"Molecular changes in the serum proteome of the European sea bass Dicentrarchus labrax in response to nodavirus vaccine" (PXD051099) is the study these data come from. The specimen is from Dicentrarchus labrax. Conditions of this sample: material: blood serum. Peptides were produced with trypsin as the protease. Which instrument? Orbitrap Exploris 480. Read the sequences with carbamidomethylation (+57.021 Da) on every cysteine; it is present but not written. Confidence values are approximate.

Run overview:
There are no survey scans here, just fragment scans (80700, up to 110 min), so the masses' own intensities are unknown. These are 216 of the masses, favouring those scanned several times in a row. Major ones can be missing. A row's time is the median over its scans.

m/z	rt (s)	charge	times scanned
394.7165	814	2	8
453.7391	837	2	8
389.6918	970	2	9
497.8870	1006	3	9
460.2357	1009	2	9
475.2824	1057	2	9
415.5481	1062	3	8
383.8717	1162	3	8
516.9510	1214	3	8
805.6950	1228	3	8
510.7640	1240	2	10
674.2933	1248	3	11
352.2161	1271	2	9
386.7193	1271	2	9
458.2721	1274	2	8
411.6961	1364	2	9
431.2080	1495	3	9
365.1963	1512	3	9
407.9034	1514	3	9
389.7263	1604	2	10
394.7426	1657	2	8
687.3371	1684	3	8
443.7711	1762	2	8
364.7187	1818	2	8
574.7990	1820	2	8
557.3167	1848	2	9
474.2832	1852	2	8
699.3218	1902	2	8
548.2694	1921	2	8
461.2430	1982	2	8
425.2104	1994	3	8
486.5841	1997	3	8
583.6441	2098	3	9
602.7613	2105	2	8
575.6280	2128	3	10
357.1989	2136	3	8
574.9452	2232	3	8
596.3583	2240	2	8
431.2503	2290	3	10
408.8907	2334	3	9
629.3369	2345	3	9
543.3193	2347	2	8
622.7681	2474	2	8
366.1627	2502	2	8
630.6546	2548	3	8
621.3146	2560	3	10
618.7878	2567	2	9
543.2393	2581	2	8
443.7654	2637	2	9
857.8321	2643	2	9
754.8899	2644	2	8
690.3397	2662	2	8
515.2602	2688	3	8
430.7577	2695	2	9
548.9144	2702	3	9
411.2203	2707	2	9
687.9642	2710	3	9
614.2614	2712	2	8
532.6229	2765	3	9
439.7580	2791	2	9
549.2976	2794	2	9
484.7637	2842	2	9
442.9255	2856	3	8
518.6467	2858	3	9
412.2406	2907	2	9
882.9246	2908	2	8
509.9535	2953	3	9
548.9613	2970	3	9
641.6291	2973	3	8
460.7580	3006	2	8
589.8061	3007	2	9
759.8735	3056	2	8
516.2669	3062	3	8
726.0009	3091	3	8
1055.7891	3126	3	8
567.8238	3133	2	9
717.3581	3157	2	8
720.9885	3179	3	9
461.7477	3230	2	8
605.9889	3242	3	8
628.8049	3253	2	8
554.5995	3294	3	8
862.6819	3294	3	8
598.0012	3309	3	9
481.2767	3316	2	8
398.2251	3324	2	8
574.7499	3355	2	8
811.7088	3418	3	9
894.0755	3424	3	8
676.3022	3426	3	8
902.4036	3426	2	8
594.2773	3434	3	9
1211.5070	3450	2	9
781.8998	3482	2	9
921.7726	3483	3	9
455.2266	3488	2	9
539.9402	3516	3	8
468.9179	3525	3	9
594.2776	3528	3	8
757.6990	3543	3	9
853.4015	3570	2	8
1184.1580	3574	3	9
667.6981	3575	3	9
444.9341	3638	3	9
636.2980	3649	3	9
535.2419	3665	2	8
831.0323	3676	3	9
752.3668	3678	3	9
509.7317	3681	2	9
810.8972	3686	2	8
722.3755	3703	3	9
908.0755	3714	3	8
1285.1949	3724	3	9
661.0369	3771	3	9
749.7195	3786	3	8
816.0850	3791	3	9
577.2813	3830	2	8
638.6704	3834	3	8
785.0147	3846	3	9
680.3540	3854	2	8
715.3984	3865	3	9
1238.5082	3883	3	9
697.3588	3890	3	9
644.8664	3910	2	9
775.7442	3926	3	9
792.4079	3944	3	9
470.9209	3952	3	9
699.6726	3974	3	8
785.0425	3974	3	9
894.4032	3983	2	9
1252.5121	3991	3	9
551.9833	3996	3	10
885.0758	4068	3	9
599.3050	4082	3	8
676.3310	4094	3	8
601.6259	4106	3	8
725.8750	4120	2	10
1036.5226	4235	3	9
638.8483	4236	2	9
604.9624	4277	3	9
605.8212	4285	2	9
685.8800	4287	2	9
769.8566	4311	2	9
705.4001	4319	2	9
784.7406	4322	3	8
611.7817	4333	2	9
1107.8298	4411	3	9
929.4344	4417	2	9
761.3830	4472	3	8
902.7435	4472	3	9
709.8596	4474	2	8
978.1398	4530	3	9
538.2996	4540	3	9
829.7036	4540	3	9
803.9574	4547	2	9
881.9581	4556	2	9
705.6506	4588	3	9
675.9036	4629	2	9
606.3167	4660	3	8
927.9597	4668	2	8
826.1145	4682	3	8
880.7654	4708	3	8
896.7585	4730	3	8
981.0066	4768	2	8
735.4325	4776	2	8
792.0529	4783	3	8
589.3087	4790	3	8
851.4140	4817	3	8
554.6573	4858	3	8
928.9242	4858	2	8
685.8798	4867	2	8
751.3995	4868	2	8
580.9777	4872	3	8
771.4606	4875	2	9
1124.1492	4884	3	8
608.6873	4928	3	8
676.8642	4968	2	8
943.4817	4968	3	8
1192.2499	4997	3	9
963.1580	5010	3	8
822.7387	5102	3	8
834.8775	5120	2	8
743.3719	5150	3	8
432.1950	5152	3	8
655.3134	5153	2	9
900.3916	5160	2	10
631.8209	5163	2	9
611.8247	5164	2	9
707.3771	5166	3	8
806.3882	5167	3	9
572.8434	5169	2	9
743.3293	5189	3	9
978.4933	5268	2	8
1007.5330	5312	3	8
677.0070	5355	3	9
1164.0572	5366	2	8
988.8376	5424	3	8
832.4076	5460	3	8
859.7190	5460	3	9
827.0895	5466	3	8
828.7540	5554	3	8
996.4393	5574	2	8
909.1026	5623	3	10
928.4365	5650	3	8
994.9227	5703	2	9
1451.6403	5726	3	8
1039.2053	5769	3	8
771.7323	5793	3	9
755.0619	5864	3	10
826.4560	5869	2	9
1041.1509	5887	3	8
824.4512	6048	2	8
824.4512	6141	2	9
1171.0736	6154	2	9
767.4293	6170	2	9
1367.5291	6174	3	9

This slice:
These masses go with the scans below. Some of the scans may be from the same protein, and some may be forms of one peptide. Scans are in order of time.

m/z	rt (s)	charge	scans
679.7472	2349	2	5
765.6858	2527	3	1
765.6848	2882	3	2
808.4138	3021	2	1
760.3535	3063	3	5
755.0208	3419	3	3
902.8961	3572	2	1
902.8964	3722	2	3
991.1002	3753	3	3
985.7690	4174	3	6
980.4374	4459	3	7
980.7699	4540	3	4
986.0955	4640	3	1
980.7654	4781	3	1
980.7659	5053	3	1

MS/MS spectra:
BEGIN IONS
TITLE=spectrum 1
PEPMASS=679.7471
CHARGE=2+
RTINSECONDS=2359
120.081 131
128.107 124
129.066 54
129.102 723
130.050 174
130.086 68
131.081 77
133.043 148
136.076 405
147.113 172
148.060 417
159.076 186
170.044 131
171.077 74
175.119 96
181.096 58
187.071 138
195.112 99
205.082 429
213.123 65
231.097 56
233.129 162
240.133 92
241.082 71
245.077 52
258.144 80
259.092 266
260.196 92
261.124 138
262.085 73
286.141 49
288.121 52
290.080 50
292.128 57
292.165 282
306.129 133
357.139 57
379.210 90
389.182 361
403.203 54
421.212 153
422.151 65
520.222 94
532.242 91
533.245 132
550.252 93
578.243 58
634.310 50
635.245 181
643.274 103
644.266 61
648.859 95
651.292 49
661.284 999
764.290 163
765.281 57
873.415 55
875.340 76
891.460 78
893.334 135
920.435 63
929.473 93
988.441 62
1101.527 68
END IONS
Match: PYQMDEECTGE
Posterior probability: 0.99
Protein: Biotinidase (A0A8C4ELY3)
Labelled peaks: 130.05 is y1-18 | 133.04 is Imm-C(cam) | 136.08 is Imm-Y | 148.06 is y1 | 187.07 is y2-18 | 205.08 is y2 | 233.13 is a2 | 261.12 is b2 | 288.12 is y3-18 | 306.13 is y3 | 389.18 is b3 | 520.22 is b4 | 635.25 is b5 | 764.29 is b6 | 893.33 is b7

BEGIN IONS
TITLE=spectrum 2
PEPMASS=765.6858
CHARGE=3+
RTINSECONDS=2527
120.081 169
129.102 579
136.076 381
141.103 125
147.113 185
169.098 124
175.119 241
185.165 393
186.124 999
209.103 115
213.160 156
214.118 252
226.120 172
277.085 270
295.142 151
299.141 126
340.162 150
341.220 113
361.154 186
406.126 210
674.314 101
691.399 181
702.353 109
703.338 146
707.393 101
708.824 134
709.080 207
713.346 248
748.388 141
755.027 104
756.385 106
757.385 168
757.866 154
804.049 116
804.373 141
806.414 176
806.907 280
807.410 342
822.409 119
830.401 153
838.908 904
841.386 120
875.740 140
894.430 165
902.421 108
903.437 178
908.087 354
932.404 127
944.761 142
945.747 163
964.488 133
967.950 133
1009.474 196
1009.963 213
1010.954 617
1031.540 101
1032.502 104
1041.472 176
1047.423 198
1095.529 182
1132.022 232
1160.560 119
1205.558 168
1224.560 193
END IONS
Match: NVM[Oxidation]EEPQNLEMAADGRVTM[Oxidation]K
Posterior probability: 0.95
Protein: Biotinidase (A0A8C4ELY3)
Labelled peaks: 129.10 is y1-18 | 147.11 is y1 | 186.12 is a2 | 214.12 is b2 | 340.16 is int PQN | 361.15 is b3 | 406.13 is int M[Oxidation]EE | 707.39 is y6 | 806.91 is y15-64^2 | 807.41 is y15-64^2+i | 822.41 is y7 | 830.40 is y15-17^2 | 838.91 is y15^2 | 894.43 is y16-18^2 | 903.44 is y16^2 | 964.49 is y9 | 967.95 is y17^2 | 1009.47 is y18-64^2 | 1041.47 is y18^2 | 1095.53 is y10 | 1224.56 is y11

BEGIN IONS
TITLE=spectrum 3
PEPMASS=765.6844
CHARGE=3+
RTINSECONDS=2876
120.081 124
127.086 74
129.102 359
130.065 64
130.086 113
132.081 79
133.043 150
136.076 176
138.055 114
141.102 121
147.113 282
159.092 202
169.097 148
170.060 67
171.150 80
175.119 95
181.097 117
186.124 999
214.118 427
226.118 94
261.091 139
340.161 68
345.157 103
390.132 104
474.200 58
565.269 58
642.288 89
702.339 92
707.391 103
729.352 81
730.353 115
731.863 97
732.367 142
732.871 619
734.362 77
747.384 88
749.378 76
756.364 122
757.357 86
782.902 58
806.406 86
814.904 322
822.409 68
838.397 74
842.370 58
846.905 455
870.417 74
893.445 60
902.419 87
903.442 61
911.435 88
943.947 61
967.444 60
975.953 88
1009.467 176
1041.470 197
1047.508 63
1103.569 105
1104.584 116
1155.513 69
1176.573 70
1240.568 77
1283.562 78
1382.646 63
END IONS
The same precursor as scan 2, but 6 min later. A modification may sit on another residue here, which would move the fragments between the two sites. The peaks in common include that scan's b2, y1, y6, y7 and y18^2.
Match: NVMEEPQNLEM[Oxidation]AADGRVTM[Oxidation]K
Posterior probability: 0.99
Protein: Biotinidase (A0A8C4ELY3)
Labelled peaks: 129.10 is y1-18 | 130.09 is y1-17 | 147.11 is y1 | 186.12 is a2 | 214.12 is b2 | 340.16 is int PQN | 345.16 is b3 | 390.13 is int MEE | 474.20 is b4 | 707.39 is y6 | 734.36 is y13^2 | 814.90 is y15-64^2 | 822.41 is y7 | 838.40 is y15-17^2 | 846.91 is y15^2 | 893.45 is y8 | 902.42 is y16-18^2 | 911.44 is y16^2 | 943.95 is y17-64^2 | 967.44 is y17-17^2 | 975.95 is y17^2 | 1009.47 is y18-64^2 | 1041.47 is y18^2 | 1176.57 is y11-64 | 1240.57 is y11

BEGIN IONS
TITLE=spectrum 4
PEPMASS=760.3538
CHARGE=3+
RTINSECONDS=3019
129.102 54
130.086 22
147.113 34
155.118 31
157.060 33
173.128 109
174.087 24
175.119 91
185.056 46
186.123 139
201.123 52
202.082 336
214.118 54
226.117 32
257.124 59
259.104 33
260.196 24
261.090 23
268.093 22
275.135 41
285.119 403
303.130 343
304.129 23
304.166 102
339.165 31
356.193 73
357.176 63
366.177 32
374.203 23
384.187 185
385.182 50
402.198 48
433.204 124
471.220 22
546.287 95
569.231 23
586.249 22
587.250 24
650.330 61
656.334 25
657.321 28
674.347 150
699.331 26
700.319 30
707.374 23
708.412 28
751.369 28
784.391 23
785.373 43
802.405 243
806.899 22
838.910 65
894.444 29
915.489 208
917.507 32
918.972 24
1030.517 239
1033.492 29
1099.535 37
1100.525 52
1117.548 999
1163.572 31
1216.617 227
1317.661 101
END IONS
Match: NVMEEPQNLEM[Oxidation]AADGRVTMK
Posterior probability: 0.50
Alternative assignments: NVMEEPQNLEMAADGRVTM[Oxidation]K [0.10]
Protein: Biotinidase (A0A8C4ELY3), if the peptide is right
Labelled peaks, assuming the first: 129.10 is y1-18 | 130.09 is y1-17 | 147.11 is y1 | 186.12 is a2 | 214.12 is b2 | 838.91 is y15^2 | 1033.49 is y18^2
Probably co-isolated: SNTVSDLQQLEER [z=2] - 175.12 is y1 | 202.08 is b2 | 303.13 is b3 | 402.20 is b4 | 433.20 is y3 | 546.29 is y4 | 674.35 is y5 | 802.41 is y6 | 915.49 is y7 | 1030.52 is y8 | 1117.55 is y9 | 1216.62 is y10 | 1317.66 is y11

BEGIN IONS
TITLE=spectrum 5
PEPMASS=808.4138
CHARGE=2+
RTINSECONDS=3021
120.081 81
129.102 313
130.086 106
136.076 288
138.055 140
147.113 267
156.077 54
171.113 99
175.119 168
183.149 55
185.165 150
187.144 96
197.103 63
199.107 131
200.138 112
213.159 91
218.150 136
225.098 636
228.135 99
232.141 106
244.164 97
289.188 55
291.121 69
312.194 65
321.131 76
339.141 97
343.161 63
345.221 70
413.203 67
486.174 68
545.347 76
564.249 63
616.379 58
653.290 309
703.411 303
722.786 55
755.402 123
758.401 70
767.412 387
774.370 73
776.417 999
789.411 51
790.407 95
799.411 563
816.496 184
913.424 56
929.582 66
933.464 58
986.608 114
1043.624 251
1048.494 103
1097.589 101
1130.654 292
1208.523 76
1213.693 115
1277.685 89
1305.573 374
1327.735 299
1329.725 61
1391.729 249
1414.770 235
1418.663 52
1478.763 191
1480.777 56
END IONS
Match: HSNM[Oxidation]SGGLISASLLGR
Posterior probability: 0.99
Protein: Biotinidase (A0A8C4ELY3)
Labelled peaks: 175.12 is y1 | 197.10 is a2 | 225.10 is b2 | 228.14 is int GGL | 232.14 is y2 | 321.13 is b3-18 | 339.14 is b3 | 345.22 is y3 | 486.17 is b4 | 545.35 is y5 | 616.38 is y6 | 703.41 is y7 | 776.42 is parent-64^2 | 799.41 is parent-18^2 | 816.50 is y8 | 913.42 is b9 | 929.58 is y9 | 986.61 is y10 | 1043.62 is y11 | 1130.65 is y12 | 1213.69 is y13-64 | 1277.69 is y13 | 1327.74 is y14-64 | 1391.73 is y14 | 1414.77 is y15-64 | 1478.76 is y15

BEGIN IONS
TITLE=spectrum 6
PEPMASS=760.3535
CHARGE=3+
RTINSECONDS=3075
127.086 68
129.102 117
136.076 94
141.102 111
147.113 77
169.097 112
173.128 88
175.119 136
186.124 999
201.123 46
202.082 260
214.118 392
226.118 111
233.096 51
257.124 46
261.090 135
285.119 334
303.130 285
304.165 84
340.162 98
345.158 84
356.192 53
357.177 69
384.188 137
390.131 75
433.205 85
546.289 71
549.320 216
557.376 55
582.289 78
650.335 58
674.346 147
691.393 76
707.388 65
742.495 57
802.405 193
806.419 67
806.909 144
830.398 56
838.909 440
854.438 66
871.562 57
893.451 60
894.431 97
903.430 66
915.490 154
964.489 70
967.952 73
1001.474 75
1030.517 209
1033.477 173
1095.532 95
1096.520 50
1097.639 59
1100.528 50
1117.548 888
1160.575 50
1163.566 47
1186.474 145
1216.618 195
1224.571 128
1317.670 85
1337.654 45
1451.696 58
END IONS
Compared with scan 3, this peptide measures about 15.99 Da lighter. Recurring here: scan 3's b2, b3, y1, y6 and y8. Moved by the same mass, divided by the ion's charge: scan 3's y11 to 1224.57, y15^2 to 838.91, y16^2 to 903.43, y17^2 to 967.95, y18^2 to 1033.48.
Match: NVMEEPQNLEMAADGRVTM[Oxidation]K
Posterior probability: 0.95
Protein: Biotinidase (A0A8C4ELY3)
Labelled peaks: 129.10 is y1-18 | 147.11 is y1 | 186.12 is a2 | 214.12 is b2 | 340.16 is int PQN | 345.16 is b3 | 356.19 is int QNL | 357.18 is int NLE | 390.13 is int MEE | 582.29 is int PQNLE | 707.39 is y6 | 806.91 is y15-64^2 | 830.40 is y15-17^2 | 838.91 is y15^2 | 893.45 is y8 | 894.43 is y16-18^2 | 903.43 is y16^2 | 964.49 is y9 | 967.95 is y17^2 | 1001.47 is y18-64^2 | 1033.48 is y18^2 | 1095.53 is y10 | 1160.58 is y11-64 | 1224.57 is y11 | 1337.65 is y12 | 1451.70 is y13
Probably co-isolated: SNTVSDLQQLEER [z=2] - 175.12 is y1 | 202.08 is b2 | 303.13 is b3 | 433.21 is y3 | 546.29 is y4 | 674.35 is y5 | 802.41 is y6 | 915.49 is y7 | 1030.52 is y8 | 1117.55 is y9 | 1216.62 is y10 | 1317.67 is y11

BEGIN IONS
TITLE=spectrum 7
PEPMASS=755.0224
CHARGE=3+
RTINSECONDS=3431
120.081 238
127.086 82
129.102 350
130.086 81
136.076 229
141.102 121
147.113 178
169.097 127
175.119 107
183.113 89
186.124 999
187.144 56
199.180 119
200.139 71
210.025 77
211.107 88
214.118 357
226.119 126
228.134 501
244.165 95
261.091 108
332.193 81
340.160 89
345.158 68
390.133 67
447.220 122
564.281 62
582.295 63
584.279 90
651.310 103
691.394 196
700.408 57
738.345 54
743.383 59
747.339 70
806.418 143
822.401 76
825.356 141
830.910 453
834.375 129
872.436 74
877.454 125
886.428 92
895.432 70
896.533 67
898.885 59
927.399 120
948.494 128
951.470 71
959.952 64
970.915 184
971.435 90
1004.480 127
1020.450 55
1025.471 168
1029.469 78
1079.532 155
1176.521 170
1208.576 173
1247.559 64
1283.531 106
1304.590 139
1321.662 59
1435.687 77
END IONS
Relative to scan 6, the neutral mass is about 15.99 Da lighter. Recurring here: scan 6's b2, b3 and y1. Shifted by that mass: that scan's y6 to 691.39, y8 to 877.45, y9 to 948.49, y10 to 1079.53, y11 to 1208.58.
Match: NVMEEPQNLEMAADGRVTMK
Posterior probability: 0.99
Protein: Biotinidase (A0A8C4ELY3)
Labelled peaks: 129.10 is y1-18 | 130.09 is y1-17 | 147.11 is y1 | 186.12 is a2 | 200.14 is int NL-28 | 214.12 is b2 | 226.12 is int PQ | 228.13 is int NL | 261.09 is int ME | 340.16 is int PQN | 345.16 is b3 | 390.13 is int MEE | 691.39 is y6 | 806.42 is y7 | 822.40 is y15-17^2 | 830.91 is y15^2 | 877.45 is y8 | 886.43 is y16-18^2 | 895.43 is y16^2 | 948.49 is y9 | 959.95 is y17^2 | 1025.47 is y18^2 | 1079.53 is y10 | 1208.58 is y11 | 1321.66 is y12

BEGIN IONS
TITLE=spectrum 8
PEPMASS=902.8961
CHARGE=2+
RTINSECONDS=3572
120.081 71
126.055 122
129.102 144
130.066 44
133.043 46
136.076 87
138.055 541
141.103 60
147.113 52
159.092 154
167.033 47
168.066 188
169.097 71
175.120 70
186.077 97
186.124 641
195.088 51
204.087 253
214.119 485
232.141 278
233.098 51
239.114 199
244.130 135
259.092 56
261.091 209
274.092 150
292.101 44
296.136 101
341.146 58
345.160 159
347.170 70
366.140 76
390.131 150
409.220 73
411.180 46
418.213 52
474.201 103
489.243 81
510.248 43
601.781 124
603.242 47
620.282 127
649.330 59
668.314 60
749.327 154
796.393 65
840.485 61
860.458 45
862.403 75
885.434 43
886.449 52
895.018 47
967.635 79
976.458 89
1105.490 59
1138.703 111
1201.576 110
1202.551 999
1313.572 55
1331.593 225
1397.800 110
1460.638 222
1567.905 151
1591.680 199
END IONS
Against scan 7, the neutral mass is about 458.27 Da lighter. The peaks in common include that scan's b2 and b3. Moved by the same mass, divided by the ion's charge: that scan's y15^2 to 601.78 (y11^2 here).
Match: NVMEEPQ[Deamidated]NLEMAADGR
Posterior probability: 0.90
Alternative assignments: NVMEEPQN[Deamidated]LEMAADGR [0.05]
Protein: Biotinidase (A0A8C4ELY3)
Labelled peaks, assuming the first: 175.12 is y1 | 186.12 is a2 | 214.12 is b2 | 232.14 is y2 | 233.10 is int ME-28 | 259.09 is int EE | 261.09 is int ME | 341.15 is int PQ[Deamidated]N | 345.16 is b3 | 347.17 is y3 | 390.13 is int MEE | 474.20 is b4 | 489.24 is y5 | 601.78 is y11^2 | 603.24 is b5 | 620.28 is y6 | 749.33 is y7 | 862.40 is y8 | 976.46 is y9 | 1105.49 is y10 | 1202.55 is y11 | 1313.57 is y12-18 | 1331.59 is y12 | 1460.64 is y13 | 1591.68 is y14

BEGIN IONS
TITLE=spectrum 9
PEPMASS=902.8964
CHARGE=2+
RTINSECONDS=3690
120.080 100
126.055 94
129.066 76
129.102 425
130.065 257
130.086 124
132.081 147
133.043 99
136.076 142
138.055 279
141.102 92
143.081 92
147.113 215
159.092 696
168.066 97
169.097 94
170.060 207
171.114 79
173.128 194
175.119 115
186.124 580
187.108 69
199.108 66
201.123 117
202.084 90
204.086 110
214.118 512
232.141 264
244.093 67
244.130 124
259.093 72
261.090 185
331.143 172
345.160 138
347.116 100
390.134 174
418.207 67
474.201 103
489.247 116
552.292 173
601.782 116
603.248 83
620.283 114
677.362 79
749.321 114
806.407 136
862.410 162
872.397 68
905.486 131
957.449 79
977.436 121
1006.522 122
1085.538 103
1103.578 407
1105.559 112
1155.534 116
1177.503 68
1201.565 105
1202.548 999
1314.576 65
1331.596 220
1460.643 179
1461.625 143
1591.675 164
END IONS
The same precursor as scan 8, but 2 min later. A modification may sit on another residue here, which would move the fragments between the two sites. Recurring here: that scan's y6, y7, y8, y11, y11^2, y12, y13 and y14.
Match: NVMEEPQN[Deamidated]LEMAADGR
Posterior probability: 0.98
Protein: Biotinidase (A0A8C4ELY3)
Labelled peaks: 175.12 is y1 | 186.12 is a2 | 214.12 is b2 | 232.14 is y2 | 244.09 is int ADG | 345.16 is b3 | 390.13 is int MEE | 418.21 is y4 | 474.20 is b4 | 489.25 is y5 | 601.78 is y11^2 | 603.25 is b5 | 620.28 is y6 | 749.32 is y7 | 862.41 is y8 | 977.44 is y9 | 1202.55 is y11 | 1314.58 is y12-17 | 1331.60 is y12 | 1460.64 is y13 | 1591.68 is y14

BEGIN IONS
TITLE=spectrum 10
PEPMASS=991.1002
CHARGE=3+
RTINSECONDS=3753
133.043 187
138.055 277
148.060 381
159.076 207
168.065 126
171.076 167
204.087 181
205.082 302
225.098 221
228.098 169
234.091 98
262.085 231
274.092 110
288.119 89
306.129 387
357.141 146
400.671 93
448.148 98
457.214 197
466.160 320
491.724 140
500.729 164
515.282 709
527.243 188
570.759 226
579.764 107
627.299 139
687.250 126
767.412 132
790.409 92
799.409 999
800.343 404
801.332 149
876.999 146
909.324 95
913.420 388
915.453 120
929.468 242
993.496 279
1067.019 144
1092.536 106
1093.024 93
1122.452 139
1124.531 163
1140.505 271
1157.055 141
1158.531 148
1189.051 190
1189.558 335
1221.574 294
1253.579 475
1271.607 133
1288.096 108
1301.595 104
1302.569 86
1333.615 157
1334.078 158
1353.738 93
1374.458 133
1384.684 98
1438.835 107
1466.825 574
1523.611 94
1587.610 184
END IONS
Compared with scan 5, the neutral mass is about 1355.47 Da heavier. Shared peaks include scan 5's b2 and b9. Moved by the same mass: that scan's y2 to 1587.61 (y13 here).
Match: HSNM[Oxidation]SGGLISASLLGRPYQM[Oxidation]DEECTGE
Posterior probability: 0.99
Protein: Biotinidase (A0A8C4ELY3)
Labelled peaks: 133.04 is Imm-C(cam) | 148.06 is y1 | 159.08 is int SA | 205.08 is y2 | 225.10 is b2 | 234.09 is int NM[Oxidation]-28 | 262.09 is int NM[Oxidation] | 288.12 is y3-18 | 306.13 is y3 | 400.67 is b8^2 | 448.15 is y4-18 | 457.21 is b9^2 | 466.16 is y4 | 491.72 is b10-18^2 | 500.73 is b10^2 | 527.24 is b11-18^2 | 570.76 is b12-18^2 | 579.76 is b12^2 | 627.30 is b13-18^2 | 687.25 is b7 | 790.41 is b16-18^2 | 799.41 is b16^2 | 800.34 is b8 | 913.42 is b9 | 929.47 is b18^2 | 993.50 is b19^2 | 1067.02 is b20^2 | 1124.53 is b21^2 | 1140.51 is b12-18 | 1158.53 is b12 | 1189.05 is b22^2 | 1189.56 is b22^2+i | 1253.58 is b23^2 | 1271.61 is b13 | 1384.68 is b14 | 1523.61 is y13-64 | 1587.61 is y13

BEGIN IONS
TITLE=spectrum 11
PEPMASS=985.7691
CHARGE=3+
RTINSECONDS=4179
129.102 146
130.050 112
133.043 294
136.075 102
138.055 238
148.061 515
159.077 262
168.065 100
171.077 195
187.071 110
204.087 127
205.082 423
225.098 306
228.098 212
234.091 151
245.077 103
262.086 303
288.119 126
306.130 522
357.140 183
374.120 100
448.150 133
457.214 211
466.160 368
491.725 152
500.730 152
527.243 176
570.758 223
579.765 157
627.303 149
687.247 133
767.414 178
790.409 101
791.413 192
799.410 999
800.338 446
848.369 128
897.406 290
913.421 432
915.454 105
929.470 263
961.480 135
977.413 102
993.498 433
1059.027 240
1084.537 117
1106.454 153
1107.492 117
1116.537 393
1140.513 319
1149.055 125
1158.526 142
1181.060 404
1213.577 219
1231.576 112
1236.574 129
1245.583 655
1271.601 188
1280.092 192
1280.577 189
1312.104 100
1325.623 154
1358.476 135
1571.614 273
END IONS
Against scan 10, the neutral mass is about 15.99 Da lighter. Shared peaks include scan 10's b13, b16^2, b18^2, b19^2, y1, y2, y3 and y4. Moved by the same mass, divided by the ion's charge: that scan's b20^2 to 1059.03, b21^2 to 1116.54, b22^2 to 1181.06, b23^2 to 1245.58, y13 to 1571.61.
Match: HSNM[Oxidation]SGGLISASLLGRPYQMDEECTGE
Posterior probability: 0.99
Protein: Biotinidase (A0A8C4ELY3)
Labelled peaks: 130.05 is y1-18 | 133.04 is Imm-C(cam) | 136.08 is Imm-Y | 148.06 is y1 | 159.08 is int SA | 187.07 is y2-18 | 205.08 is y2 | 225.10 is b2 | 234.09 is int NM[Oxidation]-28 | 245.08 is int DE | 262.09 is int NM[Oxidation] | 288.12 is y3-18 | 306.13 is y3 | 374.12 is int DEE | 448.15 is y4-18 | 457.21 is b9^2 | 466.16 is y4 | 491.73 is b10-18^2 | 500.73 is b10^2 | 527.24 is b11-18^2 | 570.76 is b12-18^2 | 579.77 is b12^2 | 627.30 is b13-18^2 | 687.25 is b7 | 790.41 is b16-18^2 | 799.41 is b16^2 | 800.34 is b8 | 913.42 is b9 | 929.47 is b18^2 | 993.50 is b19^2 | 1059.03 is b20^2 | 1116.54 is b21^2 | 1140.51 is b12-18 | 1158.53 is b12 | 1181.06 is b22^2 | 1236.57 is b23-18^2 | 1245.58 is b23^2 | 1271.60 is b13 | 1571.61 is y13

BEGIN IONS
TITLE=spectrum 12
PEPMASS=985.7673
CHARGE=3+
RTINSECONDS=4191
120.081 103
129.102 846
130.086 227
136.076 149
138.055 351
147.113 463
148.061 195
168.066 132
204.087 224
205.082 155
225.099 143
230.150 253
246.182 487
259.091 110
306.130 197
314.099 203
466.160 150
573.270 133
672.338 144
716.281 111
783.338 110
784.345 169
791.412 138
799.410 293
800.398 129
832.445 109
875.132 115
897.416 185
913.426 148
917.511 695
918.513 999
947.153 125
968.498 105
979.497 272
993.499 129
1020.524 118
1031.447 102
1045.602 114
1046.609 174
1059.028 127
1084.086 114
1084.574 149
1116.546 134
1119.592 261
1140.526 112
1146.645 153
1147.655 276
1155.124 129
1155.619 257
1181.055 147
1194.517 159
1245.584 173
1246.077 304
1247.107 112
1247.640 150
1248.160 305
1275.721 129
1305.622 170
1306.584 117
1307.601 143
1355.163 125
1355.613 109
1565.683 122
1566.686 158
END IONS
The same precursor as scan 11 and at about the same time. Shared peaks include that scan's b19^2, b20^2, b22^2, b23^2, y1, y2, y3 and y4.
Match: HSNM[Oxidation]SGGLISASLLGRPYQMDEECTGE
Posterior probability: 0.75
Alternative assignments: HSNMSGGLISASLLGRPYQM[Oxidation]DEECTGE [0.10]
Protein: Biotinidase (A0A8C4ELY3)
Labelled peaks, assuming the first: 136.08 is Imm-Y | 148.06 is y1 | 205.08 is y2 | 225.10 is b2 | 306.13 is y3 | 466.16 is y4 | 799.41 is b16^2 | 913.43 is b9 | 993.50 is b19^2 | 1059.03 is b20^2 | 1181.06 is b22^2 | 1245.58 is b23^2 | 1246.08 is b23^2+i

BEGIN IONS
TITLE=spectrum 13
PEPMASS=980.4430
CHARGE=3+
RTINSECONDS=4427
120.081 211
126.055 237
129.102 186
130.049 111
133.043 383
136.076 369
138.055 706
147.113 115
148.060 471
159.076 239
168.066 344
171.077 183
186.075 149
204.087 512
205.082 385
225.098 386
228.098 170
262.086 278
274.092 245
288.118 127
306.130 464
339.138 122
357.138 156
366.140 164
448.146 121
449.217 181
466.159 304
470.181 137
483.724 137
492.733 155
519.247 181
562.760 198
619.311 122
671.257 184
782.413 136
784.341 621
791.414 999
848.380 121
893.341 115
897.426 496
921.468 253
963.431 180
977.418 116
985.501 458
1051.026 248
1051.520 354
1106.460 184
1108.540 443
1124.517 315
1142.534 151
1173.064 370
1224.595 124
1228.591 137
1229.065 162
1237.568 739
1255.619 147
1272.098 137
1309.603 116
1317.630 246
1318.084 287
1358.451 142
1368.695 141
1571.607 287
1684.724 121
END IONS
Relative to scan 11, this peptide measures about 15.98 Da lighter. Shared peaks include scan 11's b2, y1, y2, y3, y4 and y13. Shifted by that mass, divided by the ion's charge: scan 11's b7 to 671.26, b9 to 897.43, b9^2 to 449.22, b10^2 to 492.73, b12 to 1142.53.
Match: HSNMSGGLISASLLGRPYQMDEECTGE
Posterior probability: 0.90
Protein: Biotinidase (A0A8C4ELY3)
Labelled peaks: 130.05 is y1-18 | 133.04 is Imm-C(cam) | 136.08 is Imm-Y | 148.06 is y1 | 159.08 is int SA | 205.08 is y2 | 225.10 is b2 | 262.09 is int CT | 288.12 is y3-18 | 306.13 is y3 | 339.14 is b3 | 448.15 is y4-18 | 449.22 is b9^2 | 466.16 is y4 | 470.18 is b4 | 483.72 is b10-18^2 | 492.73 is b10^2 | 519.25 is b11-18^2 | 562.76 is b12-18^2 | 619.31 is b13-18^2 | 671.26 is b7 | 782.41 is b16-18^2 | 784.34 is b8 | 791.41 is b16^2 | 897.43 is b9 | 921.47 is b18^2 | 985.50 is b19^2 | 1051.03 is b20^2 | 1051.52 is b20^2+i | 1108.54 is b21^2 | 1124.52 is b12-18 | 1142.53 is b12 | 1173.06 is b22^2 | 1228.59 is b23-18^2 | 1229.07 is b23-17^2 | 1237.57 is b23^2 | 1255.62 is b13 | 1368.70 is b14 | 1571.61 is y13

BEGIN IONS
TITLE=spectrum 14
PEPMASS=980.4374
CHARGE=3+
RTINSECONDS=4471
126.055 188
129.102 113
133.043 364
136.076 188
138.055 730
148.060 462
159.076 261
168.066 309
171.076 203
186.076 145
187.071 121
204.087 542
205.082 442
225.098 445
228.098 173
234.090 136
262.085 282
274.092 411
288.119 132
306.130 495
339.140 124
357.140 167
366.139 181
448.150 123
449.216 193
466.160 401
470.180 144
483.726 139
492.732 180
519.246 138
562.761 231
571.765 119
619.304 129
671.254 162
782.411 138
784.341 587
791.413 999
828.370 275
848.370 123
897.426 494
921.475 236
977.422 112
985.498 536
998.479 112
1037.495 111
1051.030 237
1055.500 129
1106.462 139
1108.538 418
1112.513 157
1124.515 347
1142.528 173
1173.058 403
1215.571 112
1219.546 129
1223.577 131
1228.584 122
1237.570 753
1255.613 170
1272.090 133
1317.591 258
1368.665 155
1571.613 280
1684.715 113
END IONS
Same precursor as scan 13. Recurring here: scan 13's b21^2, b22^2, b23^2, y1, y2, y3, y4 and y13.
Match: HSNMSGGLISASLLGRPYQMDEECTGE
Posterior probability: 0.99
Protein: Biotinidase (A0A8C4ELY3)
Labelled peaks: 133.04 is Imm-C(cam) | 136.08 is Imm-Y | 148.06 is y1 | 159.08 is int SA | 187.07 is y2-18 | 205.08 is y2 | 225.10 is b2 | 234.09 is int CT-28 | 262.09 is int CT | 288.12 is y3-18 | 306.13 is y3 | 339.14 is b3 | 448.15 is y4-18 | 449.22 is b9^2 | 466.16 is y4 | 470.18 is b4 | 483.73 is b10-18^2 | 492.73 is b10^2 | 519.25 is b11-18^2 | 562.76 is b12-18^2 | 571.77 is b12^2 | 619.30 is b13-18^2 | 671.25 is b7 | 782.41 is b16-18^2 | 784.34 is b8 | 791.41 is b16^2 | 897.43 is b9 | 921.48 is b18^2 | 985.50 is b19^2 | 1051.03 is b20^2 | 1055.50 is b11 | 1108.54 is b21^2 | 1124.52 is b12-18 | 1142.53 is b12 | 1173.06 is b22^2 | 1228.58 is b23-18^2 | 1237.57 is b23^2 | 1255.61 is b13 | 1317.59 is b24^2 | 1571.61 is y13

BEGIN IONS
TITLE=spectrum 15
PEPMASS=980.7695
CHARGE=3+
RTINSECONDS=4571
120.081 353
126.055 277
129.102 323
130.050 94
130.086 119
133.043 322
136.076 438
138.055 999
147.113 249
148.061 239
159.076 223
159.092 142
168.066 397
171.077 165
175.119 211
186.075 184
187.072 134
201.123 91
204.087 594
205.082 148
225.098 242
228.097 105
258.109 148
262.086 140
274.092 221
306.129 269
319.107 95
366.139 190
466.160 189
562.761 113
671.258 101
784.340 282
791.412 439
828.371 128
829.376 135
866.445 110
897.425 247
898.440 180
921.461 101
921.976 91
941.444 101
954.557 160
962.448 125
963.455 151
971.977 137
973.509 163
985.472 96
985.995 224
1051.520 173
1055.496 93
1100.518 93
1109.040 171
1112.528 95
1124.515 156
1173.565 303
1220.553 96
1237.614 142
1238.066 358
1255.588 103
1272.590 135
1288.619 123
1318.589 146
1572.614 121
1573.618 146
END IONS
Relative to scan 13, this peptide measures about 0.98 Da heavier. The peaks in common include that scan's b8, b9, b16^2, b18^2, y1, y2, y3 and y4. Moved by the same mass, divided by the ion's charge: scan 13's b19^2 to 986.00, b20^2 to 1051.52, b23^2 to 1238.07.
Match: HSNMSGGLISASLLGRPYQ[Deamidated]MDEECTGE
Posterior probability: 0.95
Protein: Biotinidase (A0A8C4ELY3)
Labelled peaks: 130.05 is y1-18 | 133.04 is Imm-C(cam) | 136.08 is Imm-Y | 148.06 is y1 | 187.07 is y2-18 | 205.08 is y2 | 225.10 is b2 | 306.13 is y3 | 319.11 is int CTG | 466.16 is y4 | 562.76 is b12-18^2 | 671.26 is b7 | 784.34 is b8 | 791.41 is b16^2 | 897.43 is b9 | 921.46 is b18^2 | 986.00 is b19^2 | 1051.52 is b20^2 | 1055.50 is b11 | 1100.52 is b21-17^2 | 1124.52 is b12-18 | 1237.61 is b13-18 | 1238.07 is b23^2

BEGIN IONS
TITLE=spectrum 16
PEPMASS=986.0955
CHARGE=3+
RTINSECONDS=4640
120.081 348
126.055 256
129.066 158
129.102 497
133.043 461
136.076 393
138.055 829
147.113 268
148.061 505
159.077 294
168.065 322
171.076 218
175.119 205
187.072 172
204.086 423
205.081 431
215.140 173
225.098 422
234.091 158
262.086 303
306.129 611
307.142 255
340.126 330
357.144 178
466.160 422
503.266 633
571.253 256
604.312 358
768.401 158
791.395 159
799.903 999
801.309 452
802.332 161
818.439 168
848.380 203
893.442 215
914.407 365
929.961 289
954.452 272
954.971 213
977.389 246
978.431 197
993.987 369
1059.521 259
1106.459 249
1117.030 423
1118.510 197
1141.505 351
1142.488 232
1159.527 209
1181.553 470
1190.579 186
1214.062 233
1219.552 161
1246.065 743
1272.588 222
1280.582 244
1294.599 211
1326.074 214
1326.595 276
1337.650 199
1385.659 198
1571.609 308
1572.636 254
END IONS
Relative to scan 11, the neutral mass is about 0.98 Da heavier. Shared peaks include that scan's b2, y1, y2, y3, y4 and y13. Moved by the same mass, divided by the ion's charge: that scan's b8 to 801.31, b9 to 914.41, b13 to 1272.59, b16^2 to 799.90, b18^2 to 929.96.
Match: HSN[Deamidated]M[Oxidation]SGGLISASLLGRPYQMDEECTGE
Posterior probability: 0.95
Protein: Biotinidase (A0A8C4ELY3)
Labelled peaks: 133.04 is Imm-C(cam) | 136.08 is Imm-Y | 148.06 is y1 | 159.08 is int SA | 187.07 is y2-18 | 205.08 is y2 | 225.10 is b2 | 234.09 is int CT-28 | 262.09 is int CT | 306.13 is y3 | 340.13 is b3 | 466.16 is y4 | 571.25 is b12-18^2 | 791.40 is b16-17^2 | 799.90 is b16^2 | 801.31 is b8 | 914.41 is b9 | 929.96 is b18^2 | 978.43 is y17^2 | 993.99 is b19^2 | 1059.52 is b20^2 | 1117.03 is b21^2 | 1141.51 is b12-18 | 1142.49 is b12-17 | 1181.55 is b22^2 | 1246.07 is b23^2 | 1272.59 is b13 | 1326.07 is b24^2 | 1385.66 is b14 | 1571.61 is y13

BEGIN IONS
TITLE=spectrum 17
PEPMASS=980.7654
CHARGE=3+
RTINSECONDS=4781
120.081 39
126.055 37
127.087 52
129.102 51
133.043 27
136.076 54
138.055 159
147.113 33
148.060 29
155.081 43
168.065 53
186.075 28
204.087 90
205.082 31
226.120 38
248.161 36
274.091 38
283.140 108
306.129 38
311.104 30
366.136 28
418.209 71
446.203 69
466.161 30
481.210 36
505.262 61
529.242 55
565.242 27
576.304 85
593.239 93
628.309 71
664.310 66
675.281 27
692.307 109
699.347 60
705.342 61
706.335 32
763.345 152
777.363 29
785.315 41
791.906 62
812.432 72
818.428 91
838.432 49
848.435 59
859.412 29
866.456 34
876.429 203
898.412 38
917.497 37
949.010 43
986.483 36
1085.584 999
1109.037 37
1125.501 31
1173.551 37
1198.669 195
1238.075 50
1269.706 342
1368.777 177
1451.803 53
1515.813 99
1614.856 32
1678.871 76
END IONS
The same precursor as scan 15, but 4 min later. A modification may sit on another residue here, which would move the fragments between the two sites. Shared peaks include that scan's b23^2, y1, y2, y3 and y4.
Match: HSN[Deamidated]MSGGLISASLLGRPYQMDEECTGE
Posterior probability: 0.75
Protein: Biotinidase (A0A8C4ELY3), if the peptide is right
Labelled peaks: 133.04 is Imm-C(cam) | 136.08 is Imm-Y | 148.06 is y1 | 205.08 is y2 | 306.13 is y3 | 466.16 is y4 | 705.34 is b15-17^2 | 785.32 is b8 | 791.91 is b16^2 | 898.41 is b9 | 1109.04 is b21^2 | 1125.50 is b12-18 | 1173.55 is b22^2 | 1238.08 is b23^2

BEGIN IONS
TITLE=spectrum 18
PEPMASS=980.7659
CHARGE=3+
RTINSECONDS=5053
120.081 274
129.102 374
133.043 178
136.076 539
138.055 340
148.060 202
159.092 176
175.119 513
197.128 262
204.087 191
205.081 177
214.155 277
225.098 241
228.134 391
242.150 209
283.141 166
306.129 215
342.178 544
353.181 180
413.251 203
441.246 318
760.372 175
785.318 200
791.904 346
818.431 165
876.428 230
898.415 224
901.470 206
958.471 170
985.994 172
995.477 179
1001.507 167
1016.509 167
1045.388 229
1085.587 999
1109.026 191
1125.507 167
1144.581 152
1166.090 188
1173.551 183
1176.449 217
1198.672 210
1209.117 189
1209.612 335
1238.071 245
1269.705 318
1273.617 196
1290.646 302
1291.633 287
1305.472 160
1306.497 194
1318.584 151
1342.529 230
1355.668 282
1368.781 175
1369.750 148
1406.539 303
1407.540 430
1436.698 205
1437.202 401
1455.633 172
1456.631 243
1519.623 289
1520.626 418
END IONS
Same precursor as scan 15, but 8 min later. A modification may sit on another residue here, which would move the fragments between the two sites. The peaks in common include scan 15's b2, b19^2, b23^2, y1, y2 and y3.
Match: HSN[Deamidated]MSGGLISASLLGRPYQMDEECTGE
Posterior probability: 0.80
Protein: Biotinidase (A0A8C4ELY3), if the peptide is right
Labelled peaks: 133.04 is Imm-C(cam) | 136.08 is Imm-Y | 148.06 is y1 | 205.08 is y2 | 225.10 is b2 | 306.13 is y3 | 785.32 is b8 | 791.90 is b16^2 | 898.42 is b9 | 985.99 is b19^2 | 1109.03 is b21^2 | 1125.51 is b12-18 | 1173.55 is b22^2 | 1238.07 is b23^2

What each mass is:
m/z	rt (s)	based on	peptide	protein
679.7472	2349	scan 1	PYQMDEECTGE	Biotinidase (A0A8C4ELY3)
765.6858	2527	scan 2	NVM[Oxidation]EEPQNLEMAADGRVTM[Oxidation]K	Biotinidase (A0A8C4ELY3)
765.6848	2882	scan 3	NVMEEPQNLEM[Oxidation]AADGRVTM[Oxidation]K	Biotinidase (A0A8C4ELY3)
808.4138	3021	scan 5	HSNM[Oxidation]SGGLISASLLGR	Biotinidase (A0A8C4ELY3)
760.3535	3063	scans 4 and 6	NVMEEPQNLEMAADGRVTM[Oxidation]K	Biotinidase (A0A8C4ELY3)
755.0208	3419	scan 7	NVMEEPQNLEMAADGRVTMK	Biotinidase (A0A8C4ELY3)
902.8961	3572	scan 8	NVMEEPQ[Deamidated]NLEMAADGR (site uncertain)	Biotinidase (A0A8C4ELY3)
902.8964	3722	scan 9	NVMEEPQN[Deamidated]LEMAADGR	Biotinidase (A0A8C4ELY3)
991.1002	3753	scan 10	HSNM[Oxidation]SGGLISASLLGRPYQM[Oxidation]DEECTGE	Biotinidase (A0A8C4ELY3)
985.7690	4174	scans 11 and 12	HSNM[Oxidation]SGGLISASLLGRPYQMDEECTGE	Biotinidase (A0A8C4ELY3)
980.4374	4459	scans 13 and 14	HSNMSGGLISASLLGRPYQMDEECTGE	Biotinidase (A0A8C4ELY3)
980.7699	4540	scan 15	HSNMSGGLISASLLGRPYQ[Deamidated]MDEECTGE	Biotinidase (A0A8C4ELY3)
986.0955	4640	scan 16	HSN[Deamidated]M[Oxidation]SGGLISASLLGRPYQMDEECTGE	Biotinidase (A0A8C4ELY3)
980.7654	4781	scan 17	HSN[Deamidated]MSGGLISASLLGRPYQMDEECTGE (uncertain)	Biotinidase (A0A8C4ELY3), if the peptide is right
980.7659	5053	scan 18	HSN[Deamidated]MSGGLISASLLGRPYQMDEECTGE (uncertain)	Biotinidase (A0A8C4ELY3), if the peptide is right

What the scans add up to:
- Scans 1, 2, 3, 5, 6, 7, 8, 9, 10, 11, 12, 13, 14, 15 and 16: 5 peptides of Biotinidase (A0A8C4ELY3). These scans cover residues 491-537 of its 537 residues. Scans 4, 17 and 18 may belong here too.